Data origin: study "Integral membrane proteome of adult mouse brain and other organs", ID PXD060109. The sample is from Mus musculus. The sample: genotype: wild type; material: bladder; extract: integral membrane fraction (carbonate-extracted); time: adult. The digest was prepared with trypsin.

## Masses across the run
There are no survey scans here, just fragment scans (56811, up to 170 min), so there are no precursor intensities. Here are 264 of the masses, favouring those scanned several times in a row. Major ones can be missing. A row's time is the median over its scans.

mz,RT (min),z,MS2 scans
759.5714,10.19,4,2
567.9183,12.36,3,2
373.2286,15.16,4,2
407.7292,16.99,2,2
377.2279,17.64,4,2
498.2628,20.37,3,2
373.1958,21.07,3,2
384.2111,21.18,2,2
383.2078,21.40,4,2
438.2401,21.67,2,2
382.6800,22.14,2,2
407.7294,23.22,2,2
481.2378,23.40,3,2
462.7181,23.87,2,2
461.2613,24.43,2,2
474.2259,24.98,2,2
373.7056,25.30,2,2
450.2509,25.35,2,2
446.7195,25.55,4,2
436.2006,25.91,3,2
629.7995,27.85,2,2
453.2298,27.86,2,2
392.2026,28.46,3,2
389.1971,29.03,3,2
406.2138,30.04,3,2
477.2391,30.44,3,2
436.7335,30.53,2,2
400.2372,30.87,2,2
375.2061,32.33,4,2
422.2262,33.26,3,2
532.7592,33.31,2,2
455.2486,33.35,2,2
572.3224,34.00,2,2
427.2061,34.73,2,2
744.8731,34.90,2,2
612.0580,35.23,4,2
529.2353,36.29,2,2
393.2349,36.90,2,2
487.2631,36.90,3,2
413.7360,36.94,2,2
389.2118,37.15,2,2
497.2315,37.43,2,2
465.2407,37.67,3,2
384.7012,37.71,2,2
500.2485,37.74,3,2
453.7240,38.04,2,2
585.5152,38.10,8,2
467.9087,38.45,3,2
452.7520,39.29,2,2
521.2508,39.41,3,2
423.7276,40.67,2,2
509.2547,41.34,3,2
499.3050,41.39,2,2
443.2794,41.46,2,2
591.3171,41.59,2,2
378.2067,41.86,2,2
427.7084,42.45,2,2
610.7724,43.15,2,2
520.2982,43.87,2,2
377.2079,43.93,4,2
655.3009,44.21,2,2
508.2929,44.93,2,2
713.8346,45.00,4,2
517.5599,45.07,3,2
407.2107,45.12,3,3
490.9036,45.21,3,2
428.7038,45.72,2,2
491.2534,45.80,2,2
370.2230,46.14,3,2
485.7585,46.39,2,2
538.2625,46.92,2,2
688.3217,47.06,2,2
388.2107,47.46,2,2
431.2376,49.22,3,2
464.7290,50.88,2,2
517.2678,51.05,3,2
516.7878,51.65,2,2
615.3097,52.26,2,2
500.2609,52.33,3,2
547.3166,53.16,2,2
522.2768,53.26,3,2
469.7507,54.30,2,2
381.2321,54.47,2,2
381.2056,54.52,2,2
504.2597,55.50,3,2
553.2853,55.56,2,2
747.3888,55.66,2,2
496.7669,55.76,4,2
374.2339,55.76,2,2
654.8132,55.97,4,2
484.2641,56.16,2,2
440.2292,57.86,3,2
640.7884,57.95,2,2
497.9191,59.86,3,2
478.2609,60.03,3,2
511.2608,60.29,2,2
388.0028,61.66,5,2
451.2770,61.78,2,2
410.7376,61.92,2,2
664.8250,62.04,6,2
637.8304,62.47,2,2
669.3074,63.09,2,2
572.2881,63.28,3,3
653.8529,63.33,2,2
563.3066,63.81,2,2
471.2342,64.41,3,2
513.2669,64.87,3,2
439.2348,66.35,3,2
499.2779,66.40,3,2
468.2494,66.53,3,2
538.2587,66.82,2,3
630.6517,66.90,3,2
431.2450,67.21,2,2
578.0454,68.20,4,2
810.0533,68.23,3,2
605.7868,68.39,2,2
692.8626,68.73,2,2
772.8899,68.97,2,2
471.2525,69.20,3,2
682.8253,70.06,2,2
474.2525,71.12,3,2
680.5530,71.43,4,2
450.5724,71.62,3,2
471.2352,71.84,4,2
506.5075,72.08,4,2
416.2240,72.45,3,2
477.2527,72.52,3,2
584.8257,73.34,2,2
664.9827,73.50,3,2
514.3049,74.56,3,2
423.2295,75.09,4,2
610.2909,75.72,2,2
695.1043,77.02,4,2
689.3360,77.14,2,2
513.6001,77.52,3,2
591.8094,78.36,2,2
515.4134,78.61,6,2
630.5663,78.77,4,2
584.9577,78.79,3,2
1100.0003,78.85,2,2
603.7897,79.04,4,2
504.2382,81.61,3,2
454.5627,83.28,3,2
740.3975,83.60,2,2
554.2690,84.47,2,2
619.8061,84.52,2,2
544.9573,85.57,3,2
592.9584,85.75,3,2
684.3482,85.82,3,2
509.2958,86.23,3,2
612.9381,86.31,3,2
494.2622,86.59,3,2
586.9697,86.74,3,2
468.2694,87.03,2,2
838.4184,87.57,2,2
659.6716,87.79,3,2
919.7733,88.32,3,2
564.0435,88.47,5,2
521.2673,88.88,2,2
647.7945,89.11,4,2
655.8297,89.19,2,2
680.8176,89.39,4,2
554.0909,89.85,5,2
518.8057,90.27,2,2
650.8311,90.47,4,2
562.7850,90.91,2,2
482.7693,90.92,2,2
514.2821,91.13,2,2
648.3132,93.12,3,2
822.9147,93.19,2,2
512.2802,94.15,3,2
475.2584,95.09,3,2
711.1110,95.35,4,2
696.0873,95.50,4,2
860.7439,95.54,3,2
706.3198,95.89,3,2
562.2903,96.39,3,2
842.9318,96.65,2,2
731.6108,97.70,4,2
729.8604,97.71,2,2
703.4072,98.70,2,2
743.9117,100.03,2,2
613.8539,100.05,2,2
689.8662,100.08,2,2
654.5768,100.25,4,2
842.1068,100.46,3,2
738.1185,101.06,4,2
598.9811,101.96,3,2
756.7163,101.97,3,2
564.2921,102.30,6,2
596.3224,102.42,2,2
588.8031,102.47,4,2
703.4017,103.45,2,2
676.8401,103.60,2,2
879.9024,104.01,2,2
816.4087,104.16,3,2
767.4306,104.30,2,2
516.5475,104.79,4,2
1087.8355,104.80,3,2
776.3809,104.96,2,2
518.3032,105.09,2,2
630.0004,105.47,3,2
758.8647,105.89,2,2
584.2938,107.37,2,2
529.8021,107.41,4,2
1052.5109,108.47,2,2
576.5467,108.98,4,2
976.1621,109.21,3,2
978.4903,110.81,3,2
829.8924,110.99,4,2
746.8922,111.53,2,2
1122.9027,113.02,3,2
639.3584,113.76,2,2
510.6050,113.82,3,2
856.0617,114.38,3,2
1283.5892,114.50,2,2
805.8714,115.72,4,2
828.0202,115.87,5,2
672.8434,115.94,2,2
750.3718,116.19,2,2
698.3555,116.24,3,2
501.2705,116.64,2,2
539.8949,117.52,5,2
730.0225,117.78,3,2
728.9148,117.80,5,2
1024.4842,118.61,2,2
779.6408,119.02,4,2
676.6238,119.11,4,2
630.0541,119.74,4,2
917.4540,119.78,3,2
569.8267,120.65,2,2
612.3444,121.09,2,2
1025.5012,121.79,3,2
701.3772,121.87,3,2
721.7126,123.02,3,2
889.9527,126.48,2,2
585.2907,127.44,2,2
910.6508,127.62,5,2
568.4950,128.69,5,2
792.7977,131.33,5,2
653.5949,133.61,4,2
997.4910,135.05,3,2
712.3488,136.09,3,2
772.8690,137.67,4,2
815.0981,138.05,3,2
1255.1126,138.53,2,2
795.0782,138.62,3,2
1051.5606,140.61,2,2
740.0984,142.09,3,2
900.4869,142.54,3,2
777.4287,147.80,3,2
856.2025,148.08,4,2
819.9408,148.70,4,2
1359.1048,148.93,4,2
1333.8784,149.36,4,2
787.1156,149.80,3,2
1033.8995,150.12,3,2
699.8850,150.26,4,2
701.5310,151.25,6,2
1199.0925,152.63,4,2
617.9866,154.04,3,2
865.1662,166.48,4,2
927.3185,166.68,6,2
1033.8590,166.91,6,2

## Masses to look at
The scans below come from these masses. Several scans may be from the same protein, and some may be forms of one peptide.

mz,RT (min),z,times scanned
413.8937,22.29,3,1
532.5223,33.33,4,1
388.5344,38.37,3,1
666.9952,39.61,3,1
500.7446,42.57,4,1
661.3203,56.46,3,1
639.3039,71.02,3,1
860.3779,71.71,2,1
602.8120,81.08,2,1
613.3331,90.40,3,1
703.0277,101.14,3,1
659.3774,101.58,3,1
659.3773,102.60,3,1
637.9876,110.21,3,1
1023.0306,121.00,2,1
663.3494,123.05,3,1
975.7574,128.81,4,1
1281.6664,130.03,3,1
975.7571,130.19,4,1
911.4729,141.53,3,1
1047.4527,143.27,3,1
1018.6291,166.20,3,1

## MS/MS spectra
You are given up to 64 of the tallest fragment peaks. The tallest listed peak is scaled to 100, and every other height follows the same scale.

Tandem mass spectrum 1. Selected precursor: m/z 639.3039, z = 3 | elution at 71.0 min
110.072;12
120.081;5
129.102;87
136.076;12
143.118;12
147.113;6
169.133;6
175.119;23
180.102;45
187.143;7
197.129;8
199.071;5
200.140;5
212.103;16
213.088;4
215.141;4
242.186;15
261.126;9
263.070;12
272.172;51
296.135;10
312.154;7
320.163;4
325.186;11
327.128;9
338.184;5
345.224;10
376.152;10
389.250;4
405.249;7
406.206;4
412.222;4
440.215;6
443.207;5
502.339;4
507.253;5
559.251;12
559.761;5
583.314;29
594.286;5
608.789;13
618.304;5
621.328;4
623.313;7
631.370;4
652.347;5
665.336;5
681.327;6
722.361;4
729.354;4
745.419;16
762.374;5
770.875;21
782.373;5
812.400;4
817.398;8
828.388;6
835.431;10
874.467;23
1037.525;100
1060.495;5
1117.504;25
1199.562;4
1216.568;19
Labelled peaks:
  175.12 y_1
  345.22 y_3
  623.31 y_5
  817.40 y_6
  1060.50 y_8
  1117.50 y_9
  559.25 y_9^2+
  1216.57 y_10
  608.79 y_10^2+
  665.34 y_11^2+
  722.36 y_12^2+
  770.88 y_13^2+
  828.39 y_14^2+
  261.13 b_2
  376.15 b_3
  1199.56 y_10-17
  762.37 y_13-17^2+
  197.13 b_2-64
  312.15 b_3-64
  782.37 b_7-17
  325.19 int PNI
  327.13 int DPN
  440.22 int DPNI
  110.07 immonium H
  136.08 immonium Y
Proposed sequence: IM(+15.99)DPNIVGNEH(+57.02)YDVAR
Posterior probability: 85%
Next best: other, 15%

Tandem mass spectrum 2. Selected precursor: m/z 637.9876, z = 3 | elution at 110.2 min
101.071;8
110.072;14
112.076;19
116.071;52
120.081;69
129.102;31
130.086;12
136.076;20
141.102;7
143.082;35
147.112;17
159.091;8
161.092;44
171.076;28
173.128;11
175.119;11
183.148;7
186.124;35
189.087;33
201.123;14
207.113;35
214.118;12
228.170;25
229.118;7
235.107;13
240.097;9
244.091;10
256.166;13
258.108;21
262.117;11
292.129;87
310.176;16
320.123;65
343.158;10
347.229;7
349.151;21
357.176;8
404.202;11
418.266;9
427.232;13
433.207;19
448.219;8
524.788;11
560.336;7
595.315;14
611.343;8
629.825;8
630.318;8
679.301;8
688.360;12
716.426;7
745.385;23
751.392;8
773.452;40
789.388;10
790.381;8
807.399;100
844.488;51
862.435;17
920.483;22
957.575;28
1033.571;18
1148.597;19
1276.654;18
Labelled peaks:
  147.11 y_1
  310.18 y_2
  595.32 y_4
  807.40 y_6
  404.20 y_6^2+
  920.48 y_7
  1033.57 y_8
  1148.60 y_9
  1276.65 y_10
  688.36 y_11^2+
  745.39 y_12^2+
  862.44 y_14^2+
  189.09 b_2
  129.10 y_1-18
  130.09 y_1-17
  789.39 y_6-18
  629.83 y_10-18^2+
  630.32 y_10-17^2+
  171.08 b_2-18
  258.11 b_3-18
  161.09 a_2
  186.12 int NV-28
  201.12 int DL-28
  207.11 int SF-28
  214.12 int NV
  229.12 int DL
  235.11 int SF
  244.09 int QD
  262.12 int FN
  349.15 int SFN
  357.18 int QDL
  448.22 int SFNV
  101.07 immonium Q
  120.08 immonium F
  136.08 immonium Y
Proposed sequence: STSFNVQDLLPDREYK
Posterior probability: 99%
Next best: none close

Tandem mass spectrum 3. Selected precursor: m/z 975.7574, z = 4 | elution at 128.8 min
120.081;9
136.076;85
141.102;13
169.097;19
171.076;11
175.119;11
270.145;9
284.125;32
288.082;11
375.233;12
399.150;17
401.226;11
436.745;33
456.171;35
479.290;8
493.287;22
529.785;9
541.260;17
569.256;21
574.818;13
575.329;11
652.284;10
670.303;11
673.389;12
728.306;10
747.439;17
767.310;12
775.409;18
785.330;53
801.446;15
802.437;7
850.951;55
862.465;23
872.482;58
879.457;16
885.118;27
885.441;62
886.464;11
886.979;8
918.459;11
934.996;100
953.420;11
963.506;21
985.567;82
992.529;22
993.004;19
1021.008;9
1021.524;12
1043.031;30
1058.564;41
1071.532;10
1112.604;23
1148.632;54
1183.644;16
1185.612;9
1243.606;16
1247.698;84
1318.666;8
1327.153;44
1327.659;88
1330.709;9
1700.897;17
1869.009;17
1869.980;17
Labelled peaks:
  175.12 y_1
  375.23 y_3
  747.44 y_7
  862.47 y_8
  1112.60 y_10
  1183.64 y_11
  1330.71 y_12
  1700.90 y_16
  850.95 y_16^2+
  886.46 y_17^2+
  935.00 y_18^2+
  1043.03 y_20^2+
  1185.61 y_22^2+
  1327.15 y_25^2+
  673.39 b_7
  801.45 b_8
  401.23 b_8^2+
  872.48 b_9
  436.75 b_9^2+
  985.57 b_10
  493.29 b_10^2+
  1148.63 b_11
  574.82 b_11^2+
  1247.70 b_12
  169.10 b_2-17
  270.15 int PAT
  284.13 int PAD
  288.08 int DD(+57.02)
  456.17 int PADD(+57.02)
  569.26 int PADD(+57.02)L
  670.30 int PADD(+57.02)LT
  120.08 immonium F
  136.08 immonium Y
  1327.66 y_25^2+ isotope
Proposed sequence: KGSITSVQAIYVPADD(+57.02)LTDPAPATTFAHLDATTVLSR
Posterior probability: 40%
Next best: KGSITSVQAIYVPAD(+57.02)DLTDPAPATTFAHLDATTVLSR, 20%; KGSITSVQAIYVPADDLTD(+57.02)PAPATTFAHLDATTVLSR, 10%; other, 30%

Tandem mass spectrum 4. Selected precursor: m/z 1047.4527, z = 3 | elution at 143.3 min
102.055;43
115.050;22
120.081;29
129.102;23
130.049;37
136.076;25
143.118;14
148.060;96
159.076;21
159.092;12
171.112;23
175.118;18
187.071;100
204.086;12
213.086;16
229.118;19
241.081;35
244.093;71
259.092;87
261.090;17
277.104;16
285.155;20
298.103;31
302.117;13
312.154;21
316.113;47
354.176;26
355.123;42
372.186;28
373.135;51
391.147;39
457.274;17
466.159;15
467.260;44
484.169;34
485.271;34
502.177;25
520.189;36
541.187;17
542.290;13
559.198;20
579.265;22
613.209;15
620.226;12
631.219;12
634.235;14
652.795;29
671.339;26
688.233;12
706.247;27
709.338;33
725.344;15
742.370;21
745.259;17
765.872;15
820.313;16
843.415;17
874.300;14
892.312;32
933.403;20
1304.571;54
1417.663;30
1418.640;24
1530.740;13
Labelled peaks:
  148.06 y_1
  277.10 y_2
  391.15 y_4
  520.19 y_5
  706.25 y_7
  892.31 y_9
  171.11 b_2
  285.16 b_3
  372.19 b_4
  485.27 b_5
  542.29 b_6
  671.34 b_7
  742.37 b_8
  843.42 b_9
  1304.57 b_13
  1417.66 b_14
  1530.74 b_15
  130.05 y_1-18
  259.09 y_2-18
  316.11 y_3-18
  373.14 y_4-18
  502.18 y_5-18
  631.22 y_6-18
  688.23 y_7-18
  874.30 y_9-18
  354.18 b_4-18
  467.26 b_5-18
  725.34 b_8-17
  143.12 a_2
  457.27 a_5
  115.05 int GG
  159.08 int GE-28
  187.07 int GE
  229.12 int VE
  244.09 int GEG
  261.09 int ME
  102.06 immonium E
Proposed sequence: AVNSLGEATC(+57.02)TAELIVETMEEGEGEEGGEE
Posterior probability: 99%
Next best: none close

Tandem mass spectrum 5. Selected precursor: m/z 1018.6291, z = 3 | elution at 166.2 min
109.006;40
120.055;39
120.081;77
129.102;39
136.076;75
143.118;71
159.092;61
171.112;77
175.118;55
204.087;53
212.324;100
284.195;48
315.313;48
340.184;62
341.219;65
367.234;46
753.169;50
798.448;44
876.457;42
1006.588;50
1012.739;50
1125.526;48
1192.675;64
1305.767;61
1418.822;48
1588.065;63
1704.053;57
Labelled peaks: -
Proposed sequence: no confident match

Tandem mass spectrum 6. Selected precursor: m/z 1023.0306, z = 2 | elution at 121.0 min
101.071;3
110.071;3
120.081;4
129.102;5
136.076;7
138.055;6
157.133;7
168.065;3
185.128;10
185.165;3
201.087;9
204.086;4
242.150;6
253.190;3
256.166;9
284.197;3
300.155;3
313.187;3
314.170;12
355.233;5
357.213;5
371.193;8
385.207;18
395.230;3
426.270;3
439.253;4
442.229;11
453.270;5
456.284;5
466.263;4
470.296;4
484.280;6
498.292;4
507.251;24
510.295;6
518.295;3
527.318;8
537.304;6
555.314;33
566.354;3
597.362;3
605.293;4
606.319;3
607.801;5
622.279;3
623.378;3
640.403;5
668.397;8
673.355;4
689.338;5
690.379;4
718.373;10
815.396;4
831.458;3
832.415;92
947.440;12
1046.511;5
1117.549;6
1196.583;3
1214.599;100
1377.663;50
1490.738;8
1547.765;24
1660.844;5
Labelled peaks: -
Proposed sequence: none found

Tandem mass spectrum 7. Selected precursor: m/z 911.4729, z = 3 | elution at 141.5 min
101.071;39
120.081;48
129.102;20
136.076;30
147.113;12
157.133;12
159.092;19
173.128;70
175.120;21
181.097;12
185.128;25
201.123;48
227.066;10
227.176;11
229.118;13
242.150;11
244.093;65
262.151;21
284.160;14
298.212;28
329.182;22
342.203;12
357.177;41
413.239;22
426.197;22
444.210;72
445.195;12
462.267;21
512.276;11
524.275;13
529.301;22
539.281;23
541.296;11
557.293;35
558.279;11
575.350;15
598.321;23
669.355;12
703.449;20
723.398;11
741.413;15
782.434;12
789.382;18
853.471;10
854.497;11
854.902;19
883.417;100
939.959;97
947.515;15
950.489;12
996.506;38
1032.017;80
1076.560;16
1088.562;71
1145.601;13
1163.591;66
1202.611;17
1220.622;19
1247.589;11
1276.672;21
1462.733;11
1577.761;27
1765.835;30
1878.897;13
Labelled peaks:
  175.12 y_1
  262.15 y_2
  462.27 y_4
  575.35 y_5
  703.45 y_6
  947.52 y_8
  1076.56 y_9
  1163.59 y_10
  1276.67 y_11
  1462.73 y_12
  1577.76 y_13
  789.38 y_13^2+
  854.90 y_14^2+
  1765.84 y_15
  883.42 y_15^2+
  1878.90 y_16
  939.96 y_16^2+
  996.51 y_17^2+
  1032.02 y_18^2+
  1088.56 y_19^2+
  1202.61 y_21^2+
  201.12 b_2
  329.18 b_3
  444.21 b_4
  557.29 b_5
  741.41 b_7
  854.50 b_8
  426.20 b_4-18
  539.28 b_5-18
  723.40 b_7-18
  173.13 a_2
  529.30 a_5
  157.13 int IA-28
  185.13 int IA
  227.18 int II
  229.12 int DI
  242.15 int LQ
  244.09 int QD
  298.21 int IIA
  342.20 int DII
  357.18 int LQD
  413.24 int DIIA
  101.07 immonium Q
Proposed sequence: SLQDIIAILGMDE(+57.02)LSEEDKLTVSR
Posterior probability: 75%
Next best: SLQDIIAILGMD(+57.02)ELSEEDKLTVSR, 10%

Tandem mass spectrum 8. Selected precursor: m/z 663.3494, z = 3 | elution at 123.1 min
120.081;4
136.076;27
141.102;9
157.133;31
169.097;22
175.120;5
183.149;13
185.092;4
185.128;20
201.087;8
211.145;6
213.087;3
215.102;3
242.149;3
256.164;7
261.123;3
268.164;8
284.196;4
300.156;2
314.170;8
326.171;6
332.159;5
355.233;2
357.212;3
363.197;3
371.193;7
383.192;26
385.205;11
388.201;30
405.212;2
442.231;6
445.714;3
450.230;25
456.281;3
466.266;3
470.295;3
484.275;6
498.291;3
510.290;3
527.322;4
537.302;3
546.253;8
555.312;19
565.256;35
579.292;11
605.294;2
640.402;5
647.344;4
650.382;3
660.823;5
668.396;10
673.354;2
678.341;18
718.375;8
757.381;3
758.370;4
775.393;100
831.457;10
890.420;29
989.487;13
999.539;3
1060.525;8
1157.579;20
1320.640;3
Labelled peaks:
  175.12 y_1
  363.20 y_3
  450.23 y_4
  565.26 y_5
  678.34 y_6
  775.39 y_7
  388.20 y_7^2+
  890.42 y_8
  445.71 y_8^2+
  989.49 y_9
  1060.53 y_10
  1157.58 y_11
  579.29 y_11^2+
  1320.64 y_12
  660.82 y_12^2+
  185.13 b_2
  256.16 b_3
  385.21 b_4
  498.29 b_5
  555.31 b_6
  668.40 b_7
  831.46 b_8
  999.54 b_10
  757.38 y_7-18
  758.37 y_7-17
  537.30 b_6-18
  650.38 b_7-18
  157.13 a_2
  357.21 a_4
  470.30 a_5
  527.32 a_6
  640.40 a_7
  141.10 int PA-28
  169.10 int PA
  183.15 int PL-28
  185.09 int DP-28
  201.09 int AE
  211.15 int PL
  213.09 int DP
  215.10 int VD
  261.12 int YP
  268.16 int PAV
  284.20 int LGI
  300.16 int ELG
  314.17 int IAE
  326.17 int DPL
  332.16 int YPA
  371.19 int AELG
  383.19 int PAVD
  136.08 immonium Y
Proposed sequence: AIAELGIYPAVDPLDSTSR
Posterior probability: 99%
Next best: none close

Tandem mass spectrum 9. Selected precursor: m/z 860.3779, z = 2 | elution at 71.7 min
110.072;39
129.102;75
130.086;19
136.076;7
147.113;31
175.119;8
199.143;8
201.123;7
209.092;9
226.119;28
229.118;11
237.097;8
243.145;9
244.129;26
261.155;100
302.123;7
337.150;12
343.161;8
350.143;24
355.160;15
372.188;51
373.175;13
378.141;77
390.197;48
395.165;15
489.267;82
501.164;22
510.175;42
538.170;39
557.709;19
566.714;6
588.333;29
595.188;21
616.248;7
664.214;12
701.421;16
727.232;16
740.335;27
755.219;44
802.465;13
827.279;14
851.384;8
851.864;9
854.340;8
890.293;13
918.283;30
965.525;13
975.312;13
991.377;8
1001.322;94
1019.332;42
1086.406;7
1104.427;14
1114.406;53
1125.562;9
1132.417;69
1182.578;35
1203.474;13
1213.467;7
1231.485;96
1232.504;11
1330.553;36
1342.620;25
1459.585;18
Labelled peaks:
  147.11 y_1
  261.16 y_2
  390.20 y_3
  489.27 y_4
  588.33 y_5
  701.42 y_6
  802.47 y_7
  965.53 y_8
  1125.56 y_9
  1182.58 y_10
  1342.62 y_11
  740.34 y_12^2+
  378.14 b_3
  538.17 b_4
  595.19 b_5
  755.22 b_6
  918.28 b_7
  1019.33 b_8
  510.18 b_8^2+
  1132.42 b_9
  566.71 b_9^2+
  1231.49 b_10
  616.25 b_10^2+
  1330.55 b_11
  1459.59 b_12
  129.10 y_1-18
  130.09 y_1-17
  243.15 y_2-18
  244.13 y_2-17
  372.19 y_3-18
  373.18 y_3-17
  1001.32 b_8-18
  501.16 b_8-18^2+
  1114.41 b_9-18
  557.71 b_9-18^2+
  1213.47 b_10-18
  350.14 a_3
  727.23 a_6
  890.29 a_7
  1104.43 a_9
  851.86 prec-17^2+
  199.14 int VV
  201.12 int VE-28
  229.12 int VE
  343.16 int VEN
  110.07 immonium H
  136.08 immonium Y
Proposed sequence: (-17.03)-QEHC(+57.02)GC(+57.02)YTLVVENK
Posterior probability: 99%
Next best: none close

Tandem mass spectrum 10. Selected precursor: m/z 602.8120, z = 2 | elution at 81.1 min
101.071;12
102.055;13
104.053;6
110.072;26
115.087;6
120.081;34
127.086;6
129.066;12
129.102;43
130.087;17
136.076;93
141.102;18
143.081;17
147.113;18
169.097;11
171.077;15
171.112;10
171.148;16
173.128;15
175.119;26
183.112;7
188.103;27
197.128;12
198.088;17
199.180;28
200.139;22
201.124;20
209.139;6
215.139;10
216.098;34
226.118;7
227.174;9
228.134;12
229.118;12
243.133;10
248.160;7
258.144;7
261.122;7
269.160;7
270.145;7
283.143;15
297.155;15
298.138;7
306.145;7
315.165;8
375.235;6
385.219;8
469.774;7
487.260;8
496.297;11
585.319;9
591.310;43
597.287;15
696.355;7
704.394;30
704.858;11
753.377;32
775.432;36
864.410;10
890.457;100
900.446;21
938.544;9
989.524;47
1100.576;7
Labelled peaks:
  175.12 y_1
  375.24 y_3
  591.31 y_5
  704.39 y_6
  775.43 y_7
  890.46 y_8
  989.52 y_9
  216.10 b_2
  315.17 b_3
  198.09 b_2-18
  297.16 b_3-18
  298.14 b_3-17
  597.29 b_6-17
  188.10 a_2
  102.06 immonium E
Proposed sequence: NTVDAISESLR
Posterior probability: 99%
Next best: none close

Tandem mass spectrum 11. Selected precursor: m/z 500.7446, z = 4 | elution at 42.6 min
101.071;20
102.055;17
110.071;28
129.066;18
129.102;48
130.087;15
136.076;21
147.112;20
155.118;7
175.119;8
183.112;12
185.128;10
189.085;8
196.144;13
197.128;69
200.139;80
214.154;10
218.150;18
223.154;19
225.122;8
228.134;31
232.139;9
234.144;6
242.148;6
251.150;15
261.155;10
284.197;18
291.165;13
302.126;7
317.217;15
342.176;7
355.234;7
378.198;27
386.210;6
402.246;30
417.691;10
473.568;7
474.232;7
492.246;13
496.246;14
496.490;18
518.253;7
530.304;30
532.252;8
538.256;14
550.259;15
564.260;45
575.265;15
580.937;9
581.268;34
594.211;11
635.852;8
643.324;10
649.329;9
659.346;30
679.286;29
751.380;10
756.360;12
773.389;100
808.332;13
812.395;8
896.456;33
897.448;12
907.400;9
Labelled peaks:
  147.11 y_1
  234.14 y_2
  291.17 y_3
  378.20 y_4
  564.26 y_6
  679.29 y_7
  808.33 y_8
  907.40 y_9
  518.25 y_10^2+
  643.32 y_12^2+
  242.15 b_2
  129.10 y_1-18
  130.09 y_1-17
  225.12 b_2-17
  417.69 b_7-18^2+
  474.23 b_8-18^2+
  101.07 a_1
  214.15 a_2
  496.25 prec-18^4+
  496.49 prec-17^4+
  102.06 immonium E
  110.07 immonium H
Proposed sequence: QIQESEHIKVEN(+0.98)GESGSK
Posterior probability: 99%
Next best: none close

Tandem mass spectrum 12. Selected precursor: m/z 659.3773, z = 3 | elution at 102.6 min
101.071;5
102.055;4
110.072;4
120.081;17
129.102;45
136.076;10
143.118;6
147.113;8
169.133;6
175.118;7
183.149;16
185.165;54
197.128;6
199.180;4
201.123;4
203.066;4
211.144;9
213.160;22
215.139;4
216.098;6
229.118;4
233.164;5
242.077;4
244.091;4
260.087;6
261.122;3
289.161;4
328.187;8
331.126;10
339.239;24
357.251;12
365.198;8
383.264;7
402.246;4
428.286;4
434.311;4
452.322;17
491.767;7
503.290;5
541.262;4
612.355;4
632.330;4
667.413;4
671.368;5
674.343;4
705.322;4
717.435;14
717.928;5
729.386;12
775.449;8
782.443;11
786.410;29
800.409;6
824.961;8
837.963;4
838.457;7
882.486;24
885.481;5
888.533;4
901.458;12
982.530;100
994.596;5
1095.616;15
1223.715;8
Labelled peaks: -
Proposed sequence: not identified

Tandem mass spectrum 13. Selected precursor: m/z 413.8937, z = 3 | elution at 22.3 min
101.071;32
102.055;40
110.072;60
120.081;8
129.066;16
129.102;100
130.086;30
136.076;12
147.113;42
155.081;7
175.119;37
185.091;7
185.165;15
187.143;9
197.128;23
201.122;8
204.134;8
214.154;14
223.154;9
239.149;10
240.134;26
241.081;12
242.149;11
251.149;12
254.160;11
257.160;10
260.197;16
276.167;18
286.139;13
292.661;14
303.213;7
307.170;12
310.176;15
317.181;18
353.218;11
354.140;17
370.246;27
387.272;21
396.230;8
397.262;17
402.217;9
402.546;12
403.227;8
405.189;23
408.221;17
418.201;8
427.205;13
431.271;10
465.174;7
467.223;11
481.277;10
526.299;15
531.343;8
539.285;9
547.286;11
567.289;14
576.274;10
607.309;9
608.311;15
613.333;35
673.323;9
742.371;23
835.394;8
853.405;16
Labelled peaks:
  147.11 y_1
  260.20 y_2
  397.26 y_3
  526.30 y_4
  613.33 y_5
  307.17 y_5^2+
  742.37 y_6
  257.16 b_2
  370.25 b_3
  547.29 b_9^2+
  129.10 y_1-18
  130.09 y_1-17
  853.41 y_7-17
  427.21 y_7-17^2+
  239.15 b_2-18
  240.13 b_2-17
  120.08 b_2-18^2+
  353.22 b_3-17
  481.28 b_4-17
  408.22 prec-17^3+
  354.14 int SEH
  467.22 int SEHI
  101.07 immonium Q
  102.06 immonium E
  110.07 immonium H
Proposed sequence: KQIQESEHIK
Posterior probability: 99%
Next best: none close

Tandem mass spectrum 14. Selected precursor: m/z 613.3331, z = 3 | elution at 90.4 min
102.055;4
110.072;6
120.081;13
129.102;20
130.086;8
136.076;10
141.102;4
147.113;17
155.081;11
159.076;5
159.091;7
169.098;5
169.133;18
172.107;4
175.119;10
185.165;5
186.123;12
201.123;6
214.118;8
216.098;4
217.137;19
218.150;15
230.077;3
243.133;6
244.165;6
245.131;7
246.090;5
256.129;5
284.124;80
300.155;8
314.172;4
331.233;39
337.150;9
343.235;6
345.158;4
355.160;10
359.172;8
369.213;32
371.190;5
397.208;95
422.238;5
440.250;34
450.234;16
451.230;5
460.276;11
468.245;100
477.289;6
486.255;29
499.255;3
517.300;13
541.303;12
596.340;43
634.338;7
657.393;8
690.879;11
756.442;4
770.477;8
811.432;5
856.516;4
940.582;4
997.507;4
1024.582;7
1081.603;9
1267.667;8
Labelled peaks:
  147.11 y_1
  756.44 y_6
  1081.60 y_9
  541.30 y_9^2+
  1267.67 y_11
  634.34 y_11^2+
  690.88 y_12^2+
  245.13 b_2
  359.17 b_3
  129.10 y_1-18
  130.09 y_1-17
  217.14 a_2
  102.06 immonium E
Proposed sequence: IMNVIGEPIDE(+57.02)RGPIK
Posterior probability: 35%
Next best: other, 65%

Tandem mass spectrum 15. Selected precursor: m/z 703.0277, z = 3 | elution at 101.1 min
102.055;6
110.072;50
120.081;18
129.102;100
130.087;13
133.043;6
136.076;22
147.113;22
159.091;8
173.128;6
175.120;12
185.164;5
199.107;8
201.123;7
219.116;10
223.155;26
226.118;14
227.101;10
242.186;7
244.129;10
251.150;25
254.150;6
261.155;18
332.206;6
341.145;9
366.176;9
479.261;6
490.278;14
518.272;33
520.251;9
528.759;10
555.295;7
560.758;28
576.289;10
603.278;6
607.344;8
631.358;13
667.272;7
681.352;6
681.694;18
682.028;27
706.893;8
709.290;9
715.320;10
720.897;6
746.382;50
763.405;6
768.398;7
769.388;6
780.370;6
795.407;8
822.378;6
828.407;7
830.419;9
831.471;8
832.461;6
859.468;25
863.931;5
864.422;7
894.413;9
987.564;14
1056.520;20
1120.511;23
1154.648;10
Labelled peaks:
  147.11 y_1
  261.16 y_2
  520.25 y_4
  780.37 y_6
  894.41 y_7
  1120.51 y_9
  560.76 y_9^2+
  681.35 y_11^2+
  795.41 y_13^2+
  863.93 y_14^2+
  518.27 b_5
  631.36 b_6
  746.38 b_7
  859.47 b_8
  987.56 b_9
  720.90 b_13^2+
  129.10 y_1-18
  130.09 y_1-17
  244.13 y_2-17
  830.42 y_7-64
  1056.52 y_9-64
  528.76 y_9-64^2+
  763.41 y_13-64^2+
  254.15 a_3
  490.28 a_5
  831.47 a_8
  681.69 prec-64^3+
  199.11 int PE-28
  223.16 int HL-28
  227.10 int PE
  242.19 int LK
  251.15 int HL
  341.15 int PEN
  366.18 int HLD
  479.26 int HLDL
  102.06 immonium E
  110.07 immonium H
  133.04 immonium C(cam)
  682.03 prec-64^3+ isotope
Proposed sequence: (-17.03)-QGIVHLDLKPENIM(+15.99)C(+57.02)VNK
Posterior probability: 99%
Next best: none close

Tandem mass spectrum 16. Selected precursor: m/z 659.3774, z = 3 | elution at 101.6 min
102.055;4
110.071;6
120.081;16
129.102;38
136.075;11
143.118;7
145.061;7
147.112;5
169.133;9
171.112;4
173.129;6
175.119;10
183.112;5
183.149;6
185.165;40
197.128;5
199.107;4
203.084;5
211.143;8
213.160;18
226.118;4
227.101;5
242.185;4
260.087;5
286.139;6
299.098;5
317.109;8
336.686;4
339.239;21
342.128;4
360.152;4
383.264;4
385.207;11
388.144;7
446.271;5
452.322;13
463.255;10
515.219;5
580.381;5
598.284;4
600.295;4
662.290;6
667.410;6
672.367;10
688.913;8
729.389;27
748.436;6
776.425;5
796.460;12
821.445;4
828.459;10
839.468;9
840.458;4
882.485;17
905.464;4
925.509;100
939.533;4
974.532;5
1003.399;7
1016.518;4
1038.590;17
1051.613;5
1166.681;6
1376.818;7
Labelled peaks:
  175.12 y_1
  446.27 y_4
  672.37 y_6
  336.69 y_6^2+
  729.39 y_7
  828.46 y_8
  925.51 y_9
  463.26 y_9^2+
  1038.59 y_10
  1166.68 y_11
  1376.82 y_13
  688.91 y_13^2+
  796.46 y_16^2+
  882.49 y_17^2+
  213.16 b_2
  385.21 b_3
  600.30 b_6
  1051.61 b_10
  185.17 a_2
  143.12 int LG-28
  145.06 int SG
  169.13 int PV-28
  171.11 int LG
  183.15 int PI-28
  197.13 int PV
  199.11 int PE-28
  211.14 int PI
  226.12 int GAP
  227.10 int PE
  242.19 int IK
  260.09 int D(+57.02)S
  286.14 int LD(+57.02)
  299.10 int D(+57.02)SG-18
  317.11 int D(+57.02)SG
  339.24 int PIK
  388.14 int D(+57.02)SGA
  452.32 int PIKI
  102.06 immonium E
Proposed sequence: VLD(+57.02)SGAPIKIPVGPETLGR
Posterior probability: 90%
Next best: none close

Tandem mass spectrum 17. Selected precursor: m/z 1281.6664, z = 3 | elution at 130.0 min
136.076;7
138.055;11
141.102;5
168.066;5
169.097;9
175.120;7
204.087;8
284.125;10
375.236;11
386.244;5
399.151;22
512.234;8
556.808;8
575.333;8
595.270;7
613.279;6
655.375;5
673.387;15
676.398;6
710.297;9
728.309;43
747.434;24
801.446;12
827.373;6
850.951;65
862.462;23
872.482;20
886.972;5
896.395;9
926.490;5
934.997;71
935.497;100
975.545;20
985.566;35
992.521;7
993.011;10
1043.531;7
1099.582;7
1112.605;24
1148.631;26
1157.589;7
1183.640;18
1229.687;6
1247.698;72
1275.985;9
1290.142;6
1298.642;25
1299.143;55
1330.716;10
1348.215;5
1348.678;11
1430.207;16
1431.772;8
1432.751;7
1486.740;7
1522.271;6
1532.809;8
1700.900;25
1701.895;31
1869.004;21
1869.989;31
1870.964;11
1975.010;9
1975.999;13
Labelled peaks:
  175.12 y_1
  375.24 y_3
  676.40 y_6
  747.43 y_7
  862.46 y_8
  975.55 y_9
  1112.61 y_10
  556.81 y_10^2+
  1183.64 y_11
  1330.72 y_12
  1431.77 y_13
  1532.81 y_14
  1700.90 y_16
  850.95 y_16^2+
  1869.00 y_18
  935.00 y_18^2+
  992.52 y_19^2+
  1099.58 y_21^2+
  1298.64 y_25^2+
  386.24 b_4
  673.39 b_7
  801.45 b_8
  872.48 b_9
  985.57 b_10
  1148.63 b_11
  1247.70 b_12
  1975.01 b_19
  926.49 y_18-17^2+
  1290.14 y_25-17^2+
  169.10 b_2-17
  655.38 b_7-18
  1229.69 b_12-18
  1275.99 prec-17^3+
  284.13 int PAD
  399.15 int PADD
  512.23 int PADDL
  613.28 int PADDLT
  136.08 immonium Y
  935.50 y_18^2+ isotope
  1299.14 y_25^2+ isotope
  1701.90 y_16 isotope
  1976.00 b_19 isotope
Proposed sequence: KGSITSVQAIYVPADDLTDPAPATTFAHLDATTVLSR
Posterior probability: 99%
Next best: none close

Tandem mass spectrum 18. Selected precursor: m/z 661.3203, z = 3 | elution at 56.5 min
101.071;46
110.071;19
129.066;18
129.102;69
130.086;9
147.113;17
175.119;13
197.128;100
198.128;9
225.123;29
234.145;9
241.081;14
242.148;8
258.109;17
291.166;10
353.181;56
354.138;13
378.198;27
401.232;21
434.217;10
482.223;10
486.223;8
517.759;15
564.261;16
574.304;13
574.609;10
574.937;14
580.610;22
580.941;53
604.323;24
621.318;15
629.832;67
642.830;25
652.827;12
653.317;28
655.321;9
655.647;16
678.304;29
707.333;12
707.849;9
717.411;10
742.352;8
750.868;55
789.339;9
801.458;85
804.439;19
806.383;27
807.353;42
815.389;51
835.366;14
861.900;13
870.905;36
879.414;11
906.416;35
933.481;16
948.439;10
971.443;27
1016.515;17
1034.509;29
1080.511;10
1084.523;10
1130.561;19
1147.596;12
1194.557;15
Against scan 11, the neutral mass is about 18.01 Da lighter. Recurring here: scan 11's y_1, y_2, y_3, y_4 and y_6.
Labelled peaks:
  147.11 y_1
  234.15 y_2
  291.17 y_3
  378.20 y_4
  564.26 y_6
  678.30 y_7
  807.35 y_8
  906.42 y_9
  1034.51 y_10
  517.76 y_10^2+
  1147.60 y_11
  574.30 y_11^2+
  642.83 y_12^2+
  750.87 y_14^2+
  815.39 y_15^2+
  879.41 y_16^2+
  225.12 b_2
  353.18 b_3
  482.22 b_4
  948.44 b_8
  652.83 b_11^2+
  129.10 y_1-18
  130.09 y_1-17
  789.34 y_8-18
  1130.56 y_11-17
  742.35 y_14-17^2+
  806.38 y_15-18^2+
  870.91 y_16-17^2+
  197.13 a_2
  655.32 prec-18^3+
  655.65 prec-17^3+
  242.15 int IQ
  258.11 int QE
  354.14 int SEH
  101.07 immonium Q
  110.07 immonium H
Proposed sequence: (-17.03)-QIQESEHIKVENGESGSK
Posterior probability: 99%
Next best: none close
Probable second peptide in the scan: KNM(+15.99)ESIGLGMAR, 2+, precursor 661.83. Ions: y_1 175.12, y_4 434.22, y_6 604.32, y_7 717.41, y_8 804.44, y_9 933.48, y_10 1080.51, y_11 1194.56

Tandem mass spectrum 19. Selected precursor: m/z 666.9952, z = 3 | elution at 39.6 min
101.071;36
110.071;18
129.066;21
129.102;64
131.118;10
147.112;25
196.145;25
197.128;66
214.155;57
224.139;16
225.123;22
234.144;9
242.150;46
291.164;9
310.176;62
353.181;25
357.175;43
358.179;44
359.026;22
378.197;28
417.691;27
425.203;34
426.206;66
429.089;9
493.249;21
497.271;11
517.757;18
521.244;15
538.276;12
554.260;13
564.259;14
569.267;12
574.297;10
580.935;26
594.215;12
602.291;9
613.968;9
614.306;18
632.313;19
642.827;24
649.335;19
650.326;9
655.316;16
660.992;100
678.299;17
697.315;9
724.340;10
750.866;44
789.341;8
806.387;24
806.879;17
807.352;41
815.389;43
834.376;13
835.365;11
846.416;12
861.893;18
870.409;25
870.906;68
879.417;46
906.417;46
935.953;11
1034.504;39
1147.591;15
Relative to scan 11, the neutral mass is about 0.99 Da lighter. Shared peaks include that scan's b_2, y_1, y_2, y_3, y_4 and y_6. Moved by the same mass, divided by the ion's charge: that scan's y_7 to 678.30, y_8 to 807.35, y_9 to 906.42, y_10^2+ to 517.76, y_12^2+ to 642.83.
Labelled peaks:
  147.11 y_1
  234.14 y_2
  291.16 y_3
  378.20 y_4
  564.26 y_6
  678.30 y_7
  807.35 y_8
  906.42 y_9
  1034.50 y_10
  517.76 y_10^2+
  1147.59 y_11
  574.30 y_11^2+
  642.83 y_12^2+
  750.87 y_14^2+
  815.39 y_15^2+
  879.42 y_16^2+
  935.95 y_17^2+
  242.15 b_2
  129.10 y_1-18
  789.34 y_8-18
  806.39 y_15-18^2+
  806.88 y_15-17^2+
  870.41 y_16-18^2+
  870.91 y_16-17^2+
  224.14 b_2-18
  225.12 b_2-17
  353.18 b_3-17
  697.32 b_6-18
  834.38 b_7-18
  835.37 b_7-17
  417.69 b_7-18^2+
  538.28 b_9-18^2+
  101.07 a_1
  214.16 a_2
  660.99 prec-18^3+
  110.07 immonium H
Proposed sequence: QIQESEHIKVENGESGSK
Posterior probability: 99%
Next best: none close

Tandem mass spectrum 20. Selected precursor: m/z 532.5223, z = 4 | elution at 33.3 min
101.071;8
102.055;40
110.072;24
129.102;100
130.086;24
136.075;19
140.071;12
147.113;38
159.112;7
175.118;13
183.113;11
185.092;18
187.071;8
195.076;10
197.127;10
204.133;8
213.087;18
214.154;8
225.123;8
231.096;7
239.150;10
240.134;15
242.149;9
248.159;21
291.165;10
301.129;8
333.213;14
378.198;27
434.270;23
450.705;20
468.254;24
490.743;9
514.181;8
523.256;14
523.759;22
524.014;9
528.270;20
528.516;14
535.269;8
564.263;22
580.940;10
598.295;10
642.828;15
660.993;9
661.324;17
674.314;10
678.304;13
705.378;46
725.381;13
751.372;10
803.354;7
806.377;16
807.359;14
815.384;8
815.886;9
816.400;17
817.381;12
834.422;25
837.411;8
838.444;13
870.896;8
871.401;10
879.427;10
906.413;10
Relative to scan 19, the neutral mass is about 128.10 Da heavier. Shared peaks include scan 19's y_3, y_4, y_6, y_7, y_9, y_12^2+, y_15^2+ and y_16^2+.
Labelled peaks:
  147.11 y_1
  291.17 y_3
  378.20 y_4
  564.26 y_6
  678.30 y_7
  906.41 y_9
  642.83 y_12^2+
  815.38 y_15^2+
  879.43 y_16^2+
  490.74 b_8^2+
  725.38 b_12^2+
  660.99 b_18^3+
  129.10 y_1-18
  130.09 y_1-17
  806.38 y_15-18^2+
  870.90 y_16-17^2+
  239.15 b_2-18
  240.13 b_2-17
  528.27 prec-17^4+
  101.07 immonium Q
  102.06 immonium E
  110.07 immonium H
  528.52 prec-17^4+ isotope
  661.32 b_18^3+ isotope
  815.89 y_15^2+ isotope
  871.40 y_16-17^2+ isotope
Proposed sequence: KQIQESEHIKVENGESGSK
Posterior probability: 99%
Next best: none close

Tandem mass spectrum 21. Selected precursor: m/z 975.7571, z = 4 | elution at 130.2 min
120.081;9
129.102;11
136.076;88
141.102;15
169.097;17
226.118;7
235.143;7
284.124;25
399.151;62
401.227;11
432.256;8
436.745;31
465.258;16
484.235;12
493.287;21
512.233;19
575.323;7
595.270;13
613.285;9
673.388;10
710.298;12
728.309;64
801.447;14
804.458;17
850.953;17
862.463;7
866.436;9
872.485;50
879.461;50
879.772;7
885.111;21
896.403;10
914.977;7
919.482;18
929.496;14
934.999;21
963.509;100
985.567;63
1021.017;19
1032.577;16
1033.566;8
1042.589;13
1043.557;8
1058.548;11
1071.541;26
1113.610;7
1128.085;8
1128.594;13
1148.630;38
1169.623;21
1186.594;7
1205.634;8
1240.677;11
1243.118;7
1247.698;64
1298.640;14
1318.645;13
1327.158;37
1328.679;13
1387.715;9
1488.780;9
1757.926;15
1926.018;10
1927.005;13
Labelled peaks: -
Proposed sequence: not identified

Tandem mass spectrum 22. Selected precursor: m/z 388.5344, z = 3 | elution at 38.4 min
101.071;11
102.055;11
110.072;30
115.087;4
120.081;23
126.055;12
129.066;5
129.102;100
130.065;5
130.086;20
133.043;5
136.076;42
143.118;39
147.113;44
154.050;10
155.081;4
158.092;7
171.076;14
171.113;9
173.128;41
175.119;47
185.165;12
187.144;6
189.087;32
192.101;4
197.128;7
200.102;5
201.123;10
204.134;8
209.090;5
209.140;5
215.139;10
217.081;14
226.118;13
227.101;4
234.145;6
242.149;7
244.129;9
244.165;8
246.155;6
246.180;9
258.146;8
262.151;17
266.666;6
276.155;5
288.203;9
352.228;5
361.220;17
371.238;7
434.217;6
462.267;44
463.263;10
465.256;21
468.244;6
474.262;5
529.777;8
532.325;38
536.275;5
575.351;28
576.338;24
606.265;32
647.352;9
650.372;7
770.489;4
Labelled peaks:
  175.12 y_1
  262.15 y_2
  361.22 y_3
  462.27 y_4
  575.35 y_5
  352.23 y_6^2+
  474.26 y_8^2+
  217.08 b_2
  158.09 y_1-17
  465.26 y_8-18^2+
  529.78 y_9-18^2+
  189.09 a_2
  102.06 immonium E
Proposed sequence: SEEDKLTVSR
Posterior probability: 99%
Next best: none close

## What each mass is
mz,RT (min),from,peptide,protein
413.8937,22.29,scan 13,KQIQESEHIK,Mylk
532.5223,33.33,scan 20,KQIQESEHIKVENGESGSK,Mylk
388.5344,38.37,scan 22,SEEDKLTVSR,Atp5f1b
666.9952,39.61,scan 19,QIQESEHIKVENGESGSK,Mylk
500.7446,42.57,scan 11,QIQESEHIKVEN(+0.98)GESGSK,Mylk
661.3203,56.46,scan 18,(-17.03)-QIQESEHIKVENGESGSK,Mylk
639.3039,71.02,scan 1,IM(+15.99)DPNIVGNEH(+57.02)YDVAR,Atp5f1b
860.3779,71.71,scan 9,(-17.03)-QEHC(+57.02)GC(+57.02)YTLVVENK,Mylk
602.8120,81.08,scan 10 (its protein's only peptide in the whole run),NTVDAISESLR,Pkd2 (rests on one peptide)
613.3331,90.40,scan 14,IMNVIGEPIDE(+57.02)RGPIK (only a guess),"Atp5f1b, if the peptide is right"
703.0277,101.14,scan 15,(-17.03)-QGIVHLDLKPENIM(+15.99)C(+57.02)VNK,Mylk
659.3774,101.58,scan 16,VLD(+57.02)SGAPIKIPVGPETLGR,Atp5f1b
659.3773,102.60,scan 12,not assigned,-
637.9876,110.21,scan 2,STSFNVQDLLPDREYK,Mylk
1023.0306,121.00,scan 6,not assigned,-
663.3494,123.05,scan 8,AIAELGIYPAVDPLDSTSR,Atp5f1b
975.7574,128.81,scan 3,KGSITSVQAIYVPADD(+57.02)LTDPAPATTFAHLDATTVLSR (only a guess),"Atp5f1b, if the peptide is right"
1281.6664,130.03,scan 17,KGSITSVQAIYVPADDLTDPAPATTFAHLDATTVLSR,Atp5f1b
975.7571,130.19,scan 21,not assigned,-
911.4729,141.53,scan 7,SLQDIIAILGMDE(+57.02)LSEEDKLTVSR (site uncertain),Atp5f1b
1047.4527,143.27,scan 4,AVNSLGEATC(+57.02)TAELIVETMEEGEGEEGGEE,Mylk
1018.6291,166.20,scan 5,not assigned,-

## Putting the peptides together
- Scans 1, 7, 8, 16, 17 and 22: 6 peptides of ATP synthase F(1) complex catalytic subunit beta, mitochondrial (Atp5f1b, P56480). These scans cover residues 125-143, 351-422 and 433-456 of its 529 residues. Scans 3 and 14 may belong here too.
- Scans 2, 4, 9, 11, 13, 15, 18, 19 and 20: 7 peptides of Myosin light chain kinase, smooth muscle (Mylk, Q6PDN3). These scans cover residues 1298-1316, 1324-1337, 1408-1423, 1601-1618 and 1906-1935 of its 1941 residues.